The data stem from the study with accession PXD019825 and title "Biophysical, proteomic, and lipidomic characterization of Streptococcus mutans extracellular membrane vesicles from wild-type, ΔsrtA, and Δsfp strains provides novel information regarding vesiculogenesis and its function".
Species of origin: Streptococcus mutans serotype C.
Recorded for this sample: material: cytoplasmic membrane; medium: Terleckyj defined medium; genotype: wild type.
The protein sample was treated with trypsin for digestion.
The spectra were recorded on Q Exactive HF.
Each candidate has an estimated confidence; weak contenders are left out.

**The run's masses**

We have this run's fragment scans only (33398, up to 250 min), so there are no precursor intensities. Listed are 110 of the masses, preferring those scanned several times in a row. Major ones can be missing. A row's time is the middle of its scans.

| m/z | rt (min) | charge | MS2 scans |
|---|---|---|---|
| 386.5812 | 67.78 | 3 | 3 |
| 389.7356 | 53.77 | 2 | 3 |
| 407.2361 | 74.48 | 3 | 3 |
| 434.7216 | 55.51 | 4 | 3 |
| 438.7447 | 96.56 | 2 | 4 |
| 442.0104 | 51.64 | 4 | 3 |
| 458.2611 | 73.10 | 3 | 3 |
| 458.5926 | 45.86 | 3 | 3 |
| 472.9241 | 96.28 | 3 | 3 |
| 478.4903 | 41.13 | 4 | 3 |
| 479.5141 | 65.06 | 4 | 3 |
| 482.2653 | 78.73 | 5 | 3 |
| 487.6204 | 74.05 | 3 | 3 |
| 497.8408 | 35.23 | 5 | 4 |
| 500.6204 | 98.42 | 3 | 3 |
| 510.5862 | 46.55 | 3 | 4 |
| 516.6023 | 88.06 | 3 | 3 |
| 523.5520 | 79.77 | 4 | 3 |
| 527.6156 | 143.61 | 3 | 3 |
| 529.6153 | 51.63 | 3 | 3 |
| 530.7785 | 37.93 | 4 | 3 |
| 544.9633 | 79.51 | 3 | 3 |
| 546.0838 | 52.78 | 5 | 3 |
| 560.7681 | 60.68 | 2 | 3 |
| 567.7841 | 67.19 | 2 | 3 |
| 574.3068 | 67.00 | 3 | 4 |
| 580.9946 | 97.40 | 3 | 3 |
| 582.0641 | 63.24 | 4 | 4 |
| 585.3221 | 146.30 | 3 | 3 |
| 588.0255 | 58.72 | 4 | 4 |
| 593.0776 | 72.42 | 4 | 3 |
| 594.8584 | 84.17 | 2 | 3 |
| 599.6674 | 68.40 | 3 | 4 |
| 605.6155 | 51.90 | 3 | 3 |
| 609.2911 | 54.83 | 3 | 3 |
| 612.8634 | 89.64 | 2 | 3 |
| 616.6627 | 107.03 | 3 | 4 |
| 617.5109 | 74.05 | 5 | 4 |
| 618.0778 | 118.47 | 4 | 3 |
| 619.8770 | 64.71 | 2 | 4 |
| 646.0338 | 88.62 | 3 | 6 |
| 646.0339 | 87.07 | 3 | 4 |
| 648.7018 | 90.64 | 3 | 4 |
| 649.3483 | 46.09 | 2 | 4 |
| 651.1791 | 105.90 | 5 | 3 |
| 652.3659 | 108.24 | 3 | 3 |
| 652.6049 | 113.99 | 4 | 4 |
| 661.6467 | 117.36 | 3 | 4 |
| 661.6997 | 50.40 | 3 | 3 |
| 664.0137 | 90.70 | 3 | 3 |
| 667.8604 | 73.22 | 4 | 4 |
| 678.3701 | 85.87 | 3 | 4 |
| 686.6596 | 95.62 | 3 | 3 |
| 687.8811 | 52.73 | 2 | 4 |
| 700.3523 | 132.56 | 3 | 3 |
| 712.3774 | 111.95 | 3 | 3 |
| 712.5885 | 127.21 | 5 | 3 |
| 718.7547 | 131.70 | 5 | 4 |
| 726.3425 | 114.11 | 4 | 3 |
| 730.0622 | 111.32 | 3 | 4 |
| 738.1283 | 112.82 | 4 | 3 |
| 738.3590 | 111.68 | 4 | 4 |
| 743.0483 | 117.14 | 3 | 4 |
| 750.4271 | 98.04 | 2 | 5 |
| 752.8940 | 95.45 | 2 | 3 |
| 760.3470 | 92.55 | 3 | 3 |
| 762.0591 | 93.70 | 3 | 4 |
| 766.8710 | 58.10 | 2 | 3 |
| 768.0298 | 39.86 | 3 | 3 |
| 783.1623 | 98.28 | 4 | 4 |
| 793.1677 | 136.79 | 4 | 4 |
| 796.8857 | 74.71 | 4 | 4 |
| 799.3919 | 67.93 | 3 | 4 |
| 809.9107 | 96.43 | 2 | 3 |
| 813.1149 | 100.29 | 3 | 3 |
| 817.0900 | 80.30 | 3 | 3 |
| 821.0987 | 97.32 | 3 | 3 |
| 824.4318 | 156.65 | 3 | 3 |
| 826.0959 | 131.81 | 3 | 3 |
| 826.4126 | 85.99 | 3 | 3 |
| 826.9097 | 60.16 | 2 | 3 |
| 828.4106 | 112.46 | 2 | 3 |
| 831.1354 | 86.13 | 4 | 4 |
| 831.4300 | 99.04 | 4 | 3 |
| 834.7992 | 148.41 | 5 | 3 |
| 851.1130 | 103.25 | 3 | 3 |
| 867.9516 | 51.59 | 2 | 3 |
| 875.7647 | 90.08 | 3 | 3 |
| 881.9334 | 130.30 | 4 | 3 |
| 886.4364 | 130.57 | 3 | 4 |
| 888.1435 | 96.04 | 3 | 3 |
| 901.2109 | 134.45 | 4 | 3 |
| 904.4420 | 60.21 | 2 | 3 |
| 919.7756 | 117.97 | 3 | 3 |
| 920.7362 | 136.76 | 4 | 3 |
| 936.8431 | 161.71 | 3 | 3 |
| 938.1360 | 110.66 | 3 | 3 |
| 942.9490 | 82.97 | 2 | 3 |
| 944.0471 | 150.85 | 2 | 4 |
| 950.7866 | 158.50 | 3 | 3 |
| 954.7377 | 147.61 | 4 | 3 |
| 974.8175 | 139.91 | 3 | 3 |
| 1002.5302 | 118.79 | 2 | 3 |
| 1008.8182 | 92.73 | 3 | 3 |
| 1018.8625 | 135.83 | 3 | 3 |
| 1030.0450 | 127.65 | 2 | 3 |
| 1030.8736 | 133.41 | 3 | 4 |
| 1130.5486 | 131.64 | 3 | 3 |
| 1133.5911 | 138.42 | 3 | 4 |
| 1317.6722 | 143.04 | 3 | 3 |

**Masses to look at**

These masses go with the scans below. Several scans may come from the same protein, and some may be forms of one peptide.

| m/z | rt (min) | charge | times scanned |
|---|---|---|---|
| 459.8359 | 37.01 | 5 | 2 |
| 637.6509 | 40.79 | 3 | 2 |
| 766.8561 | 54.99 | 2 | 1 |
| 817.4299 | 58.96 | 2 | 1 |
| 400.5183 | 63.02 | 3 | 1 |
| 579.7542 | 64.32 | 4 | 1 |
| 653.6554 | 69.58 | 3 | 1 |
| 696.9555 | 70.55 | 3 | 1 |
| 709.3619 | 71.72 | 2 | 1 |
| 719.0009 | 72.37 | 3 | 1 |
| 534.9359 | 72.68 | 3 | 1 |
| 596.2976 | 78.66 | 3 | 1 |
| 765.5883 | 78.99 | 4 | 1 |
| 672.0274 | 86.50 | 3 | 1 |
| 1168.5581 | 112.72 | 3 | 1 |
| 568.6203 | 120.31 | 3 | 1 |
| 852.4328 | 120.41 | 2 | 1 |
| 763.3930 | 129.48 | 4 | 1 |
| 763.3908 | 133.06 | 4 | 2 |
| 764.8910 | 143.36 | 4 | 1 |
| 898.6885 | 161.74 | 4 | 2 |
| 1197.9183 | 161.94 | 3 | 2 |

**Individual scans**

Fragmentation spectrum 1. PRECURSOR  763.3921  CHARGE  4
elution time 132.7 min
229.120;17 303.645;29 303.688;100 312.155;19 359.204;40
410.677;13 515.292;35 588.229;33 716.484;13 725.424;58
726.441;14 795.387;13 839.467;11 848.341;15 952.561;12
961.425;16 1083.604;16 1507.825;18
Rank 1: IVPVEDM(ox)PYLPDGTPVDIMLNPLGVPSR - 0.85
From: DNA-directed RNA polymerase subunit beta (rpoB, Q8DS46)
Peak assignments: 725.424 is y7; 359.204 is y3; 515.292 is y5; 588.229 is internal PVEDM(ox); 312.155 is internal PVD; 1507.825 is y14; 229.120 is internal VE; 1083.604 is y10; 952.561 is y9; 839.467 is y8

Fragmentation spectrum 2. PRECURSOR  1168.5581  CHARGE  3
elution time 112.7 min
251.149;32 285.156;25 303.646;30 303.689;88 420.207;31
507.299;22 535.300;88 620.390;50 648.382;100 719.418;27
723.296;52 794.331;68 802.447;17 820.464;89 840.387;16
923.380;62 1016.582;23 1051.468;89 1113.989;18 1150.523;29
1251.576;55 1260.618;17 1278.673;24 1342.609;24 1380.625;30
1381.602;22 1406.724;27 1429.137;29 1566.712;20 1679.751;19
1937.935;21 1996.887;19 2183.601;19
Rank 1: NLGIHIATPVFDGATSDDLWETVKEAGMDSDAK - 0.99
From: DNA-directed RNA polymerase subunit beta (rpoB, Q8DS46)
Peak assignments: 648.382 is b6; 820.464 is b8; 1051.468 is y10; 535.300 is b5; 794.331 is y8; 923.380 is y9; 1251.576 is y12; 723.296 is y7; 251.149 is internal IH; 420.207 is y4; 1380.625 is y13; 1150.523 is y11; 719.418 is b7; 1406.724 is b14; 285.156 is b3; 1278.673 is b12; 1342.609 is y25^2; 1016.582 is b10; 507.299 is a5; 1937.935 is b19; 1566.712 is y14; 1996.887 is y18; 802.447 is b8-H2O; 840.387 is y15^2

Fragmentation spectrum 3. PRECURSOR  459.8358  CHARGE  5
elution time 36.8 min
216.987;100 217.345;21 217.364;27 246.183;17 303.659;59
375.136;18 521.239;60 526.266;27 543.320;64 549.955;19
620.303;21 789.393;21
Rank 1: EVRDTSLRVPHGGDGVVC(cam)DVK - 0.60
From: DNA-directed RNA polymerase subunit beta (rpoB, Q8DS46), if the peptide is right
Peak assignments: 521.239 is y4; 526.266 is b15^3; 620.303 is y5; 375.136 is internal VC(cam)D; 246.183 is y2

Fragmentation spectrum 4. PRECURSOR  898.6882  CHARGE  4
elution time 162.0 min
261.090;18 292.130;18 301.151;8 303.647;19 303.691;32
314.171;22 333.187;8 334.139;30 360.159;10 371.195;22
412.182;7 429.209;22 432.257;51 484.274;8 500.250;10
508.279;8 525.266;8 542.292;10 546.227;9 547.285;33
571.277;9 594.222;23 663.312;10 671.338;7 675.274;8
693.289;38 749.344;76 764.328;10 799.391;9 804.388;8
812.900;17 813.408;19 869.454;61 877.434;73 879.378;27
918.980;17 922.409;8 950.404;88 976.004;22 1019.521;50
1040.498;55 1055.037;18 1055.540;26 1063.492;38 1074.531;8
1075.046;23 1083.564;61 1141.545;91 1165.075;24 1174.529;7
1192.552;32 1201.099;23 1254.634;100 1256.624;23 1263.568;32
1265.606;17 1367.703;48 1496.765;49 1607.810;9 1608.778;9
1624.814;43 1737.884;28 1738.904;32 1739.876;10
Rank 1: FGEMEVWALEAYGASNVLQEILTYKSDDVTGR - 0.99
From: DNA-directed RNA polymerase subunit beta (rpoB, Q8DS46)
Peak assignments: 1254.634 is y11; 1141.545 is y10; 950.404 is b8; 749.344 is y7; 877.434 is y8; 869.454 is y15^2; 1083.564 is y20^2; 1040.498 is y9; 432.257 is y4; 1019.521 is y18^2; 1496.765 is y13; 1367.703 is y12; 1624.814 is y14; 693.289 is b6; 1063.492 is b9; 547.285 is y5; 1263.568 is b11; 1192.552 is b10; 334.139 is b3; 1737.884 is y15; 879.378 is b7; 1055.540 is y19^2 isotope; 1165.075 is y21^2; 1075.046 is y20-NH3^2; 594.222 is b5; 1256.624 is y23-NH3^2; 976.004 is y17^2; 314.171 is internal ALE; 813.408 is y14^2 isotope; 292.130 is internal AYG; 1055.037 is y19^2; 261.090 is internal EM; 812.900 is y14^2; 918.980 is y16^2; 500.250 is internal WALE; 360.159 is internal MEV; 571.277 is y10^2; 1607.810 is y14-NH3; 301.151 is internal SNV; 333.187 is y3; 804.388 is y14-NH3^2; 922.409 is a8; 484.274 is internal LQEI; 1074.531 is y20-H2O^2; 675.274 is b6-H2O; 1174.529 is b10-H2O

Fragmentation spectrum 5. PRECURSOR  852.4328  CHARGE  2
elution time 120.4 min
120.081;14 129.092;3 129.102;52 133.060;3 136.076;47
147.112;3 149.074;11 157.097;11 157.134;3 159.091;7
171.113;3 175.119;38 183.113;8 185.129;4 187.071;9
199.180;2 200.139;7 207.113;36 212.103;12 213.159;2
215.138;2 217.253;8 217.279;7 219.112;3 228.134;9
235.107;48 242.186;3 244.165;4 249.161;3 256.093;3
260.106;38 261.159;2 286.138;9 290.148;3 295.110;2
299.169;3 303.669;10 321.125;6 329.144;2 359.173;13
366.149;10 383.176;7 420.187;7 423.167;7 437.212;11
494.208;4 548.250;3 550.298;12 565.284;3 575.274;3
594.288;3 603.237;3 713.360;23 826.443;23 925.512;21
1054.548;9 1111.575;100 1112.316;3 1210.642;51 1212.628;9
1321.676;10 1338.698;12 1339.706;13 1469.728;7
Rank 1: AYMQVGEVLYLFDR - 0.90
From: dUTP diphosphatase (dutA, Q93D84)
Peak assignments: 1111.575 is y9; 129.102 is internal VG-CO; 1210.642 is y10; 235.107 is b2; 136.076 is Imm-Y; 260.106 is internal MQ; 175.119 is y1; 207.113 is a2; 826.443 is y6; 713.360 is y5; 925.512 is y7; 120.081 is Imm-F; 359.173 is internal MQV; 1339.706 is y11 isotope; 1338.698 is y11; 550.298 is y4; 437.212 is y3; 157.097 is internal VG; 366.149 is b3; 1321.676 is y11-NH3; 228.134 is internal QV; 187.071 is internal GE; 1054.548 is y8; 286.138 is internal VGE; 200.139 is internal QV-CO; 1469.728 is y12; 423.167 is internal YMQ; 420.187 is y3-NH3; 494.208 is b4; 290.148 is y2; 261.159 is internal LF; 295.110 is internal YM; 213.159 is internal VL

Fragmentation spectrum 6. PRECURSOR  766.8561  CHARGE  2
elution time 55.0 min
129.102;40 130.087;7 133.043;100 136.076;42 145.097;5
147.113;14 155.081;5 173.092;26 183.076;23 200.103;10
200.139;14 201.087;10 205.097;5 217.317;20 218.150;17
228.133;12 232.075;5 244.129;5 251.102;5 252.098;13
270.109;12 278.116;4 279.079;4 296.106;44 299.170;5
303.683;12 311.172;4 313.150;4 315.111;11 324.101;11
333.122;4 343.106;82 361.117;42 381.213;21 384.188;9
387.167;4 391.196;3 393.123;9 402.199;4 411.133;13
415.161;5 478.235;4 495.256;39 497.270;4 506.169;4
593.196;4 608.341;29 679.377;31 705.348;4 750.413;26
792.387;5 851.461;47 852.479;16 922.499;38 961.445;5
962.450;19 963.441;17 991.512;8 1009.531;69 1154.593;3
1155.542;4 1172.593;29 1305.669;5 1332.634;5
Rank 1: EAC(cam)YSATAALNYAK - 0.99
From: Hydroxymethylglutaryl-CoA synthase (IGS65_003480, A0AAX1K430)
Peak assignments: 133.043 is Imm-C(cam); 343.106 is b3-H2O; 1009.531 is y10; 851.461 is y8; 296.106 is internal C(cam)Y-CO; 136.076 is Imm-Y; 361.117 is b3; 129.102 is y1-H2O; 495.256 is y4; 922.499 is y9; 679.377 is y6; 1172.593 is y11; 608.341 is y5; 173.092 is a2; 750.413 is y7; 183.076 is b2-H2O; 381.213 is y3; 218.150 is y2; 147.113 is y1; 200.139 is y2-H2O; 411.133 is internal C(cam)YS; 228.133 is internal LN; 324.101 is internal C(cam)Y; 201.087 is b2; 393.123 is internal C(cam)YS-H2O; 991.512 is y10-H2O; 130.087 is y1-NH3; 232.075 is internal AC(cam); 1332.634 is y12; 251.102 is internal YS; 299.170 is internal ALN; 244.129 is internal ATA; 278.116 is internal NY; 593.196 is b5-H2O; 506.169 is b4-H2O; 333.122 is a3; 1154.593 is y11-H2O; 391.196 is internal LNY

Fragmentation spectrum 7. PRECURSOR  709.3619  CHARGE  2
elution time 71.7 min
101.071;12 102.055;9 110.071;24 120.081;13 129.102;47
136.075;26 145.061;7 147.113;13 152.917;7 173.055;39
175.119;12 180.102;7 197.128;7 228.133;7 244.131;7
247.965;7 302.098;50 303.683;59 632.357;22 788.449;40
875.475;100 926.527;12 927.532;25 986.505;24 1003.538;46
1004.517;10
Rank 1: GDELQSGVNMLVR - 0.99
From: DNA-directed RNA polymerase subunit beta (rpoB, Q8DS46)
Peak assignments: 875.475 is y8; 302.098 is b3; 1003.538 is y9; 788.449 is y7; 173.055 is b2; 986.505 is y9-NH3; 632.357 is y5; 101.071 is Imm-Q; 175.119 is y1; 102.055 is Imm-E; 145.061 is a2; 244.131 is internal SGV

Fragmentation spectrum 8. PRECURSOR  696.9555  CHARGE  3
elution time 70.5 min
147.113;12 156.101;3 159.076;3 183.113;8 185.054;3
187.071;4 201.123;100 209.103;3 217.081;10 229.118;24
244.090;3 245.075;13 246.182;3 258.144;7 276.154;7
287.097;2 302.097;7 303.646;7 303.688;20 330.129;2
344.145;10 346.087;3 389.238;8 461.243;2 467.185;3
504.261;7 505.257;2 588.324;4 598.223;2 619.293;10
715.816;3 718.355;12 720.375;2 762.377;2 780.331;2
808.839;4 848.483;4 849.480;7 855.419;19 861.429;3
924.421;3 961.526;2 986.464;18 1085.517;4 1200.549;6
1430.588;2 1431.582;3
Rank 1: DLDEGEDDDVMHVDDLEK - 0.99
From: DNA-directed RNA polymerase subunit beta (rpoB, Q8DS46)
Peak assignments: 201.123 is a2; 229.118 is b2; 855.419 is y7; 986.464 is y8; 245.075 is internal DE; 718.355 is y6; 147.113 is y1; 344.145 is b3; 619.293 is y5; 217.081 is internal DE-CO; 389.238 is y3; 504.261 is y4; 276.154 is y2; 302.097 is internal DEG; 258.144 is y2-H2O; 1200.549 is y10; 187.071 is internal EG; 808.839 is y14^2; 1085.517 is y9; 715.816 is y12^2; 467.185 is internal HVDD; 346.087 is internal DDD; 159.076 is internal EG-CO; 1431.582 is y12 isotope; 1430.588 is y12; 780.331 is y13^2; 330.129 is internal DDV

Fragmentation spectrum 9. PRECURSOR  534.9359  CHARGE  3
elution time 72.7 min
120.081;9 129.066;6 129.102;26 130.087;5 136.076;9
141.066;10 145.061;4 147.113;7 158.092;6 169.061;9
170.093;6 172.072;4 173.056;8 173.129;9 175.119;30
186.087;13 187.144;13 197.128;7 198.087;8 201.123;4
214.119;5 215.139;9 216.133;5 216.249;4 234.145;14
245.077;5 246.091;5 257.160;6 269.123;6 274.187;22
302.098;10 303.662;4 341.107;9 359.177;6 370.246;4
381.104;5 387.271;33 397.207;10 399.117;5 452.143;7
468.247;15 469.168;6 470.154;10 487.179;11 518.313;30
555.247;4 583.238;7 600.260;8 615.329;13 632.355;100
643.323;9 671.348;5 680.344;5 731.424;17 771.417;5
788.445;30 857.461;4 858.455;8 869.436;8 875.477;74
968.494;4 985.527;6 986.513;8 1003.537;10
Compared with scan 7, this peptide measures about 185.08 Da heavier. Recurring here: scan 7's y1, y5, y7, y8 and y9. Moved by the same mass: scan 7's b3 to 487.179 (b5 here).
Rank 1: ANGDELQSGVNMLVR - 0.99
From: DNA-directed RNA polymerase subunit beta (rpoB, Q8DS46)
Peak assignments: 632.355 is y5; 875.477 is y8; 387.271 is y3; 175.119 is y1; 518.313 is y4; 788.445 is y7; 274.187 is y2; 731.424 is y6; 615.329 is y5-NH3; 186.087 is b2; 487.179 is b5; 302.098 is internal GDE; 470.154 is b5-NH3; 1003.537 is y9; 169.061 is b2-NH3; 341.107 is b4-NH3; 858.455 is y8-NH3; 173.056 is internal GD; 600.260 is b6; 986.513 is y9-NH3; 583.238 is b6-NH3; 257.160 is y2-NH3; 985.527 is y9-H2O; 469.168 is b5-H2O; 359.177 is internal NML; 158.092 is a2; 246.091 is internal NM; 245.077 is internal DE; 771.417 is y7-NH3; 214.119 is internal VN; 145.061 is internal SG; 172.072 is internal NG; 370.246 is y3-NH3; 857.461 is y8-H2O

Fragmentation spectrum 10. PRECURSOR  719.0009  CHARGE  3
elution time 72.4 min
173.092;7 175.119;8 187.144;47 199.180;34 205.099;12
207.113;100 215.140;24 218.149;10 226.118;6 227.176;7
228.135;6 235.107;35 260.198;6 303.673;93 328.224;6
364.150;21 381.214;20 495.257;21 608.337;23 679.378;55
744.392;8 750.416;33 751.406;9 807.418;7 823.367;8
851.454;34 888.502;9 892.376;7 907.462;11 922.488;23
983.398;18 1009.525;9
Against scan 6, this peptide measures about 622.28 Da heavier. Recurring here: scan 6's y3, y4, y5, y6, y7, y8, y9 and y10. Shifted by that mass: scan 6's b2 to 823.367 (b7 here), b3 to 983.398 (b8 here).
Rank 1: SFEMKEAC(cam)YSATAALNYAK - 0.99
From: Hydroxymethylglutaryl-CoA synthase (IGS65_003480, A0AAX1K430)
Peak assignments: 207.113 is a2; 679.378 is y6; 235.107 is b2; 851.454 is y8; 750.416 is y7; 608.337 is y5; 922.488 is y9; 364.150 is b3; 495.257 is y4; 381.214 is y3; 983.398 is b8; 218.149 is y2; 1009.525 is y10; 823.367 is b7; 173.092 is internal AT; 228.135 is internal LN

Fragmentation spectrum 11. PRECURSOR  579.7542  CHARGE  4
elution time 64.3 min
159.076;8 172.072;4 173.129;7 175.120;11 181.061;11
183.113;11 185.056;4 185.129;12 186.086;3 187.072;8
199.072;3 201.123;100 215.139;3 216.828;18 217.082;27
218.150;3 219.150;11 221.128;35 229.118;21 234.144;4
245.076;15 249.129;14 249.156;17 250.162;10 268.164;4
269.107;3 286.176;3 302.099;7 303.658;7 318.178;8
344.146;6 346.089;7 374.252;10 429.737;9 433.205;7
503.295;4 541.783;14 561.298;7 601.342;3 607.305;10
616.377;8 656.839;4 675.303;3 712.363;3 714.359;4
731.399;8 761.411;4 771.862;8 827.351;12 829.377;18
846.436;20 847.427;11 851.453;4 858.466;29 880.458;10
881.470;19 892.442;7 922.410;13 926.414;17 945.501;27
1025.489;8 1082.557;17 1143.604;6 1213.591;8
Against scan 8, the neutral mass is about 227.14 Da heavier. Shared peaks include scan 8's b2 and b3. Shifted by that mass: scan 8's y1 to 374.252 (y3 here), y2 to 503.295 (y4 here), y3 to 616.377 (y5 here), y4 to 731.399 (y6 here), y5 to 846.436 (y7 here).
Rank 1: DLDEGEDDDVMHVDDLEKAR - 0.99
From: DNA-directed RNA polymerase subunit beta (rpoB, Q8DS46)
Peak assignments: 201.123 is a2; 945.501 is y8; 217.082 is internal DE-CO; 229.118 is b2; 846.436 is y7; 829.377 is y14^2; 1082.557 is y9; 245.076 is internal DE; 541.783 is y9^2; 922.410 is y16^2; 175.120 is y1; 607.305 is y10^2; 374.252 is y3; 159.076 is internal EG-CO; 187.072 is internal EG; 616.377 is y5; 1213.591 is y10; 731.399 is y6; 771.862 is y13^2; 346.089 is internal DDD; 302.099 is internal DEG; 344.146 is b3; 503.295 is y4; 656.839 is y11^2; 714.359 is y12^2; 269.107 is internal MH

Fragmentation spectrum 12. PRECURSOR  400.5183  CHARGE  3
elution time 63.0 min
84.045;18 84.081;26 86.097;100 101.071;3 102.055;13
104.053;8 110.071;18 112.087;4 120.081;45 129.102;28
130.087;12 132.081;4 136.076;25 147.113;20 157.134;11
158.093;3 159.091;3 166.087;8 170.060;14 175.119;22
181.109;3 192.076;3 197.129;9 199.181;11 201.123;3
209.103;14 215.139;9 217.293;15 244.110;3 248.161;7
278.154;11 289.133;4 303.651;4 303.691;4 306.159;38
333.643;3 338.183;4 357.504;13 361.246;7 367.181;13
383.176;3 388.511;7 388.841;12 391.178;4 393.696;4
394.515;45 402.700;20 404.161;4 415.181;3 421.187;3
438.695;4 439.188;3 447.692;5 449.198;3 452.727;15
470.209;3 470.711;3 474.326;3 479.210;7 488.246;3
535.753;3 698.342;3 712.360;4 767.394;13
Rank 1: ELQSLGLDMR and a calcium ion in place of two protons (+37.947 Da), position not fixed by the fragments - 0.45
From: DNA-directed RNA polymerase subunit beta (rpoB, Q8DS46), if the peptide is right
Peak assignments: 86.097 is Imm-L/I; 394.515 is parent-H2O^3; 306.159 is y2; 175.119 is y1; 84.045 is Imm-E-H2O; 102.055 is a1; 357.504 is y9^3; 215.139 is a2; 104.053 is Imm-M; 479.210 is y8^2; 112.087 is Imm-R-NH3; 289.133 is y2-NH3; 101.071 is Imm-Q; 535.753 is y9^2; 415.181 is y7^2; 470.711 is y8-H2O^2 isotope; 470.209 is y8-H2O^2; 158.093 is y1-NH3

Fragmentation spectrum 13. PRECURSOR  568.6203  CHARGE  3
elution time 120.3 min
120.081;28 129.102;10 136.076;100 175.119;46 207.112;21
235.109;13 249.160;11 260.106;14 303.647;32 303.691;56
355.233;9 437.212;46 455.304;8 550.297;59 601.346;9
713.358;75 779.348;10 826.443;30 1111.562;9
Same neutral mass as scan 5, in a different charge state and at about the same time. The peaks in common include scan 5's b2, y1, y3, y4, y5, y6 and y9.
Rank 1: AYMQVGEVLYLFDR - 0.99
From: dUTP diphosphatase (dutA, Q93D84)
Peak assignments: 136.076 is Imm-Y; 713.358 is y5; 550.297 is y4; 175.119 is y1; 437.212 is y3; 826.443 is y6; 120.081 is Imm-F; 207.112 is a2; 260.106 is internal MQ; 235.109 is b2; 779.348 is b7; 1111.562 is y9

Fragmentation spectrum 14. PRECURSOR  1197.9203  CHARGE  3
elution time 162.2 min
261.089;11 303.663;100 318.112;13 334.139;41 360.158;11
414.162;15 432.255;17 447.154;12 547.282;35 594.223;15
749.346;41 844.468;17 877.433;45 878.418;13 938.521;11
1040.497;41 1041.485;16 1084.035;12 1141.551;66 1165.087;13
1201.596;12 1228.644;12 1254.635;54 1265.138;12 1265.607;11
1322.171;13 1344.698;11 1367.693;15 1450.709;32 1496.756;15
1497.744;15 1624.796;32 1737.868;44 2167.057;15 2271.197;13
The same neutral mass as scan 4, at another charge and at about the same time. Shared peaks include that scan's y9, y10, y11, y12, y13, y14, y15 and y21^2.
Rank 1: FGEMEVWALEAYGASNVLQEILTYKSDDVTGR - 0.90
From: DNA-directed RNA polymerase subunit beta (rpoB, Q8DS46)
Peak assignments: 1141.551 is y10; 1254.635 is y11; 877.433 is y8; 1737.868 is y15; 334.139 is b3; 1040.497 is y9; 749.346 is y7; 547.282 is y5; 1624.796 is y14; 432.255 is y4; 594.223 is b5; 1367.693 is y12; 1496.756 is y13; 318.112 is internal GEM; 1165.087 is y21^2; 447.154 is internal GEME; 1265.138 is y23^2; 360.158 is internal MEV; 261.089 is internal EM

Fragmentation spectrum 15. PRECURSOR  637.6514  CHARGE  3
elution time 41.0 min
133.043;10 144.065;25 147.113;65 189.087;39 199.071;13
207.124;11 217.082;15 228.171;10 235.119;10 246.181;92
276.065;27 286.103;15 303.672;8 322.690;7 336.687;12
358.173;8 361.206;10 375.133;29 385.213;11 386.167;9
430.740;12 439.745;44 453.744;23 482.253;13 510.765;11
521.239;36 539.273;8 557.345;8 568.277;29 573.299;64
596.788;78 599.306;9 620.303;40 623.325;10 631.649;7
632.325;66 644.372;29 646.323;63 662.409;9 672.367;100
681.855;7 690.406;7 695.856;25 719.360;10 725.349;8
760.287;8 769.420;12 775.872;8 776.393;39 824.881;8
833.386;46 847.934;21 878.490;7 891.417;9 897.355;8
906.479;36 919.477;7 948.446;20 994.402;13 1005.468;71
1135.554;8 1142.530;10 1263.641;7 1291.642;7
Rank 1: DTSLRVPHGGDGVVC(cam)DVK - 0.99
From: DNA-directed RNA polymerase subunit beta (rpoB, Q8DS46)
Peak assignments: 672.367 is b6; 246.181 is y2; 596.788 is b12^2; 1005.468 is y10; 147.113 is y1; 573.299 is b5; 646.323 is b13^2; 833.386 is b16^2; 620.303 is y5; 776.393 is y7; 189.087 is a2; 521.239 is y4; 906.479 is b8; 375.133 is internal VC(cam)D; 644.372 is a6; 568.277 is b11^2; 276.065 is internal C(cam)D; 695.856 is b14^2; 453.744 is b8^2; 847.934 is y16^2; 948.446 is y9; 217.082 is b2; 286.103 is b3-H2O; 482.253 is b9^2; 199.071 is b2-H2O; 336.687 is b6^2; 769.420 is b7; 385.213 is b7^2; 207.124 is internal PH-CO; 510.765 is b10^2; 228.171 is y2-H2O; 235.119 is internal PH; 133.043 is Imm-C(cam); 361.206 is y3; 1142.530 is y11; 891.417 is y8; 599.306 is y17^3; 1135.554 is b11; 775.872 is b15^2; 1263.641 is a13; 631.649 is parent-H2O^3; 1291.642 is b13

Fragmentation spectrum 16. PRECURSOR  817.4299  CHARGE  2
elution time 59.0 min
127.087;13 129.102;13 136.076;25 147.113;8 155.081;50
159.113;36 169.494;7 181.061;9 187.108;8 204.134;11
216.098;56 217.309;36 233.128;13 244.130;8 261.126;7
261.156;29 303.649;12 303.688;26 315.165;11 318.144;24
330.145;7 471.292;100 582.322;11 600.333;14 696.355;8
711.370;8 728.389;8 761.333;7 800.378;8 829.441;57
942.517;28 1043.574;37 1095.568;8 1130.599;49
Rank 1: SVGPYSTITQQ(deam)PLGGK - 0.98
From: DNA-directed RNA polymerase subunit beta (rpoB, Q8DS46)
Peak assignments: 471.292 is y5; 829.441 is y8; 155.081 is internal GP; 1130.599 is y11; 1043.574 is y10; 159.113 is a2; 261.156 is y3; 942.517 is y9; 136.076 is Imm-Y; 318.144 is internal GPY; 600.333 is y6; 127.087 is internal GP-CO; 129.102 is y1-H2O; 204.134 is y2; 147.113 is y1; 187.108 is b2; 711.370 is y7-NH3; 728.389 is y7; 244.130 is b3

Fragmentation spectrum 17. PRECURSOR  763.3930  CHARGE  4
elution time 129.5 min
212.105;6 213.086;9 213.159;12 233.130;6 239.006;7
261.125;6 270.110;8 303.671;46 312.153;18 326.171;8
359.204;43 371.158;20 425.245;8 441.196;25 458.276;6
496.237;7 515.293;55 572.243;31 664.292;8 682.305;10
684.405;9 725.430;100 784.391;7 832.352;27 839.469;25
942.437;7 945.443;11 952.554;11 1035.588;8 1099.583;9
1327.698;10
The same precursor as scan 1, but 3 min earlier. A modification may sit on another residue here, which would move the fragments between the two sites. Shared peaks include that scan's y3, y5, y7, y8 and y9.
Rank 1: IVPVEDMPYLPDGTPVDIM(ox)LNPLGVPSR - 0.90
From: DNA-directed RNA polymerase subunit beta (rpoB, Q8DS46)
Peak assignments: 725.430 is y7; 515.293 is y5; 359.204 is y3; 441.196 is internal PVED; 839.469 is y8; 371.158 is internal PDGT; 312.153 is internal PVD; 213.159 is b2; 952.554 is y9; 1327.698 is y12; 213.086 is internal PD; 1099.583 is y10; 270.110 is internal PDG; 326.171 is internal PVE; 1035.588 is y10-CH4SO; 784.391 is b7; 261.125 is internal PY; 458.276 is y4; 233.130 is internal PY-CO

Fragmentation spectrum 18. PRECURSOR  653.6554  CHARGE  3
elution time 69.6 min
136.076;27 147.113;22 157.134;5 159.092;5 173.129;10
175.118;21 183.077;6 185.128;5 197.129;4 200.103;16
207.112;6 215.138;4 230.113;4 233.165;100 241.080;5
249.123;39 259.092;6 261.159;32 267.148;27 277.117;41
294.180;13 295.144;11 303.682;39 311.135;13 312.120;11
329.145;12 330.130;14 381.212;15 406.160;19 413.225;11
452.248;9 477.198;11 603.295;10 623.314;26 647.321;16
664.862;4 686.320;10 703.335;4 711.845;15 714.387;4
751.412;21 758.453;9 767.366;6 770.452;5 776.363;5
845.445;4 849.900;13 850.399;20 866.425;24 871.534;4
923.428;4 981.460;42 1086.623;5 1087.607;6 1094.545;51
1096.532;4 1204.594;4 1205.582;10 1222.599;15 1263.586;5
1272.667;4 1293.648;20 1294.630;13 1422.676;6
Rank 1: IFFEEAQLDDKGNASFK - 0.99
From: Hydroxymethylglutaryl-CoA synthase (IGS65_003480, A0AAX1K430)
Peak assignments: 233.165 is a2; 1094.545 is y10; 981.460 is y9; 277.117 is internal FE; 249.123 is internal FE-CO; 261.159 is b2; 267.148 is internal FF-CO; 623.314 is y6; 866.425 is y8; 147.113 is y1; 751.412 is y7; 850.399 is y15^2 isotope; 1293.648 is y12; 406.160 is internal FEE; 647.321 is y12^2; 200.103 is internal AQ; 711.845 is y13^2; 381.212 is y3; 1222.599 is y11; 330.130 is internal EEA; 849.900 is y15^2; 294.180 is y2; 311.135 is internal EAQ-H2O; 329.145 is internal EAQ; 477.198 is internal FEEA; 295.144 is internal FF; 312.120 is internal EEA-H2O; 1205.582 is y11-NH3; 603.295 is y11-NH3^2; 452.248 is y4; 767.366 is y14-H2O^2; 1422.676 is y13; 259.092 is internal EE; 776.363 is y14^2; 241.080 is internal EE-H2O; 703.335 is y13-NH3^2; 1204.594 is y11-H2O; 923.428 is y16^2

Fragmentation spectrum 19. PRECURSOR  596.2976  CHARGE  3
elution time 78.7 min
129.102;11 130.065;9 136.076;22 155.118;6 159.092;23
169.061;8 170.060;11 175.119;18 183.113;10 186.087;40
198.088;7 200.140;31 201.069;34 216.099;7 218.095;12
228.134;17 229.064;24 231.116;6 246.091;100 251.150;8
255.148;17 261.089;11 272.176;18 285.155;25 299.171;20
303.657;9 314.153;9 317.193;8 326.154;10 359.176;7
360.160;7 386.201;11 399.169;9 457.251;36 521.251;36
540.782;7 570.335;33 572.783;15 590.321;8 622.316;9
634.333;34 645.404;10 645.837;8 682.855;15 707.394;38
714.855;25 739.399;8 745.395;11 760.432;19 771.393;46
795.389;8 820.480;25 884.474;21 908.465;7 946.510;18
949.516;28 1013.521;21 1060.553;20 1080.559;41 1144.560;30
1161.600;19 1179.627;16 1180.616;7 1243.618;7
Rank 1: MNIGQVMELHLGM(ox)AAR - 0.99
From: DNA-directed RNA polymerase subunit beta (rpoB, Q8DS46)
Peak assignments: 246.091 is b2; 771.393 is y7; 1080.559 is y10-CH4SO; 707.394 is y7-CH4SO; 457.251 is y5-CH4SO; 521.251 is y5; 634.333 is y6; 570.335 is y6-CH4SO; 1144.560 is y10; 949.516 is y9-CH4SO; 820.480 is y8-CH4SO; 285.155 is internal NIG; 714.855 is y13^2; 229.064 is b2-NH3; 884.474 is y8; 1013.521 is y9; 299.171 is internal IGQ; 175.119 is y1; 1179.627 is y11-CH4SO; 682.855 is y13-CH4SO^2; 572.783 is y10^2; 218.095 is a2; 386.201 is y7^2; 622.316 is y11^2; 399.169 is b4-NH3; 590.321 is y11-CH4SO^2; 317.193 is y3; 540.782 is y10-CH4SO^2; 360.160 is internal VME; 359.176 is b3; 1243.618 is y11
Probable co-eluting peptide: WLGGTLTNWDTIQKR (3+), giving 645.404 is y5; 760.432 is y6; 946.510 is y7; 1060.553 is y8; 1161.600 is y9

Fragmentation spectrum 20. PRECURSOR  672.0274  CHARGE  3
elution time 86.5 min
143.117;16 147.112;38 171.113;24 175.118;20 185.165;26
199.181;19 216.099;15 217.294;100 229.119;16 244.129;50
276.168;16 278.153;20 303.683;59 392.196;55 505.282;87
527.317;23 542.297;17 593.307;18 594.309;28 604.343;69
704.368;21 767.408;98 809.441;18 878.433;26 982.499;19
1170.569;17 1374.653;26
Rank 1: IGIDKIGFTSSQYVLNMK - 0.99
From: Hydroxymethylglutaryl-CoA synthase (IGS65_003480, A0AAX1K430)
Peak assignments: 767.408 is y6; 505.282 is y4; 604.343 is y5; 392.196 is y3; 244.129 is internal DK; 147.112 is y1; 1374.653 is y12; 878.433 is y7-NH3; 171.113 is b2; 527.317 is b5; 278.153 is y2; 982.499 is y8; 1170.569 is y10; 229.119 is internal ID; 143.117 is a2; 216.099 is internal SQ

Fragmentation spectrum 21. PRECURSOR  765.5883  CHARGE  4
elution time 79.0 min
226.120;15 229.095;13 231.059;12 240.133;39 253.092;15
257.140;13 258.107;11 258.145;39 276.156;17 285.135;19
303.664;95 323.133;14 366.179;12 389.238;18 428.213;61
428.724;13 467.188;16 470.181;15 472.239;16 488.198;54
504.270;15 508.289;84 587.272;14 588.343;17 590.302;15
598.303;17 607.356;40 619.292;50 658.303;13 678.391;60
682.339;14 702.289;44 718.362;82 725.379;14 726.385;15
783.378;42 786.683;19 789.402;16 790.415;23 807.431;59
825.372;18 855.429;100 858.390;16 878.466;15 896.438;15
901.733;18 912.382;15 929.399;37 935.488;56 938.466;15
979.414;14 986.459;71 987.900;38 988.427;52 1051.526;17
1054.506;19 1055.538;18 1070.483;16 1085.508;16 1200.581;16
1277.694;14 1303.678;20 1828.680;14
Compared with scan 8, this peptide measures about 970.48 Da heavier. Shared peaks include scan 8's y2, y3, y4, y5, y6, y7 and y8.
Rank 1: DDKEVDLRDLDEGEDDDVMHVDDLEK - 0.99
From: DNA-directed RNA polymerase subunit beta (rpoB, Q8DS46)
Peak assignments: 855.429 is y7; 718.362 is y6; 986.459 is y8; 428.213 is y7^2; 488.198 is b4; 619.292 is y5; 702.289 is b6; 258.145 is y2-H2O; 987.900 is b17^2; 285.135 is b5-H2O^2; 786.683 is y20^3; 389.238 is y3; 276.156 is y2; 467.188 is internal HVDD; 472.239 is internal DKEV; 504.270 is y4; 470.181 is b4-H2O; 587.272 is b5; 658.303 is y11^2; 231.059 is b2

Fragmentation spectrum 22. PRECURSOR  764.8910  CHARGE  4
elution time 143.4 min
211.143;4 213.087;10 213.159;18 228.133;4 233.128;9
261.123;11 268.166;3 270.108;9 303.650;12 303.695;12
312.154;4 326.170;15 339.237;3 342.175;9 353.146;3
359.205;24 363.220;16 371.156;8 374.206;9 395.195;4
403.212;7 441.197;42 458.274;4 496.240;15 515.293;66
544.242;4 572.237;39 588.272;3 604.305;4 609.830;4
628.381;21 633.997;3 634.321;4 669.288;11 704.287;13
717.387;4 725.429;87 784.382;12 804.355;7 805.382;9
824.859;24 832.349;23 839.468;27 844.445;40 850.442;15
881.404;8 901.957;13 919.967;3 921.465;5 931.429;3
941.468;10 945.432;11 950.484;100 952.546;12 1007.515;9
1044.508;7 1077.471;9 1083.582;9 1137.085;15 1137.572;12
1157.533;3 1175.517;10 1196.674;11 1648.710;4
Against scan 17, this peptide measures about 5.99 Da heavier. Shared peaks include that scan's b2, b7, y3, y4, y5, y7, y8 and y9.
Rank 1: IVPVEDMPYLPDGTPVDIMLNPLGVPSR, carrying a sodium ion in place of a proton (+21.982 Da) at an undetermined site - 0.90
From: DNA-directed RNA polymerase subunit beta (rpoB, Q8DS46)
Peak assignments: 950.484 is y18^2; 725.429 is y7; 515.293 is y5; 441.197 is internal PVED; 844.445 is y16^2; 572.237 is internal PVEDM; 839.468 is y8; 359.205 is y3; 628.381 is y6; 213.159 is b2; 363.220 is y7^2; 326.170 is internal PVE; 1137.085 is y21^2; 901.957 is y17^2; 784.382 is b7; 952.546 is y9; 669.288 is internal PVEDMP; 261.123 is internal PY; 1196.674 is y11; 941.468 is y18-H2O^2; 213.087 is internal PD; 374.206 is internal PYL; 342.175 is y3-NH3; 270.108 is internal PDG; 233.128 is internal PY-CO; 1083.582 is y10; 371.156 is internal PDGT; 1044.508 is b9; 458.274 is y4; 228.133 is internal LN; 211.143 is internal LP; 268.166 is internal PLG

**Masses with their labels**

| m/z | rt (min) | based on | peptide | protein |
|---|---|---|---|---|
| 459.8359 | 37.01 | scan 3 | EVRDTSLRVPHGGDGVVC(cam)DVK (uncertain) | rpoB, if the peptide is right |
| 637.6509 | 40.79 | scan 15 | DTSLRVPHGGDGVVC(cam)DVK | rpoB |
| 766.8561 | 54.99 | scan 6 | EAC(cam)YSATAALNYAK | Hydroxymethylglutaryl-CoA synthase (A0AAX1K430) |
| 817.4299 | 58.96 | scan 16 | SVGPYSTITQQ(deam)PLGGK | rpoB |
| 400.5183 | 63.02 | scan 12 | ELQSLGLDMR, carrying a calcium ion in place of two protons (+37.947 Da) at an undetermined site (only a guess) | rpoB, if the peptide is right |
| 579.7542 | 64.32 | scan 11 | DLDEGEDDDVMHVDDLEKAR | rpoB |
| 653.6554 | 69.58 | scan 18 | IFFEEAQLDDKGNASFK | Hydroxymethylglutaryl-CoA synthase (A0AAX1K430) |
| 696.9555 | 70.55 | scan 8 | DLDEGEDDDVMHVDDLEK | rpoB |
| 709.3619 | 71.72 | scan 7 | GDELQSGVNMLVR | rpoB |
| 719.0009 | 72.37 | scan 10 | SFEMKEAC(cam)YSATAALNYAK | Hydroxymethylglutaryl-CoA synthase (A0AAX1K430) |
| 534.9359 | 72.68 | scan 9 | ANGDELQSGVNMLVR | rpoB |
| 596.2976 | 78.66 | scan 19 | MNIGQVMELHLGM(ox)AAR | rpoB |
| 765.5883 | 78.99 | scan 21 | DDKEVDLRDLDEGEDDDVMHVDDLEK | rpoB |
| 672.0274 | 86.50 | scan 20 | IGIDKIGFTSSQYVLNMK | Hydroxymethylglutaryl-CoA synthase (A0AAX1K430) |
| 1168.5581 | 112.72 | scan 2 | NLGIHIATPVFDGATSDDLWETVKEAGMDSDAK | rpoB |
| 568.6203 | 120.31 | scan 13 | AYMQVGEVLYLFDR | dutA |
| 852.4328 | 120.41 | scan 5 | AYMQVGEVLYLFDR | dutA |
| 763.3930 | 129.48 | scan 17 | IVPVEDMPYLPDGTPVDIM(ox)LNPLGVPSR | rpoB |
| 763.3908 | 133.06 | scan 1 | IVPVEDM(ox)PYLPDGTPVDIMLNPLGVPSR | rpoB |
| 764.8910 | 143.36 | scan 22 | IVPVEDMPYLPDGTPVDIMLNPLGVPSR with a sodium ion in place of a proton (+21.982 Da); the site is not settled | rpoB |
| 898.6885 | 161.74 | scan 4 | FGEMEVWALEAYGASNVLQEILTYKSDDVTGR | rpoB |
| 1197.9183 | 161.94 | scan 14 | FGEMEVWALEAYGASNVLQEILTYKSDDVTGR | rpoB |

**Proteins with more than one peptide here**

- Scans 1, 2, 4, 7, 8, 9, 11, 14, 15, 16, 17, 19, 21 and 22: 11 peptides of DNA-directed RNA polymerase subunit beta (rpoB, Q8DS46). These scans cover residues 870-887, 892-906, 934-1010, 1048-1063, 1071-1102 and 1144-1171 of its 1187 residues. Scans 3 and 12 may belong here too.
- Scans 6, 10, 18 and 20: 4 peptides of Hydroxymethylglutaryl-CoA synthase (IGS65_003480, A0AAX1K430). These scans cover residues 3-20, 104-122 and 350-366 of its 391 residues.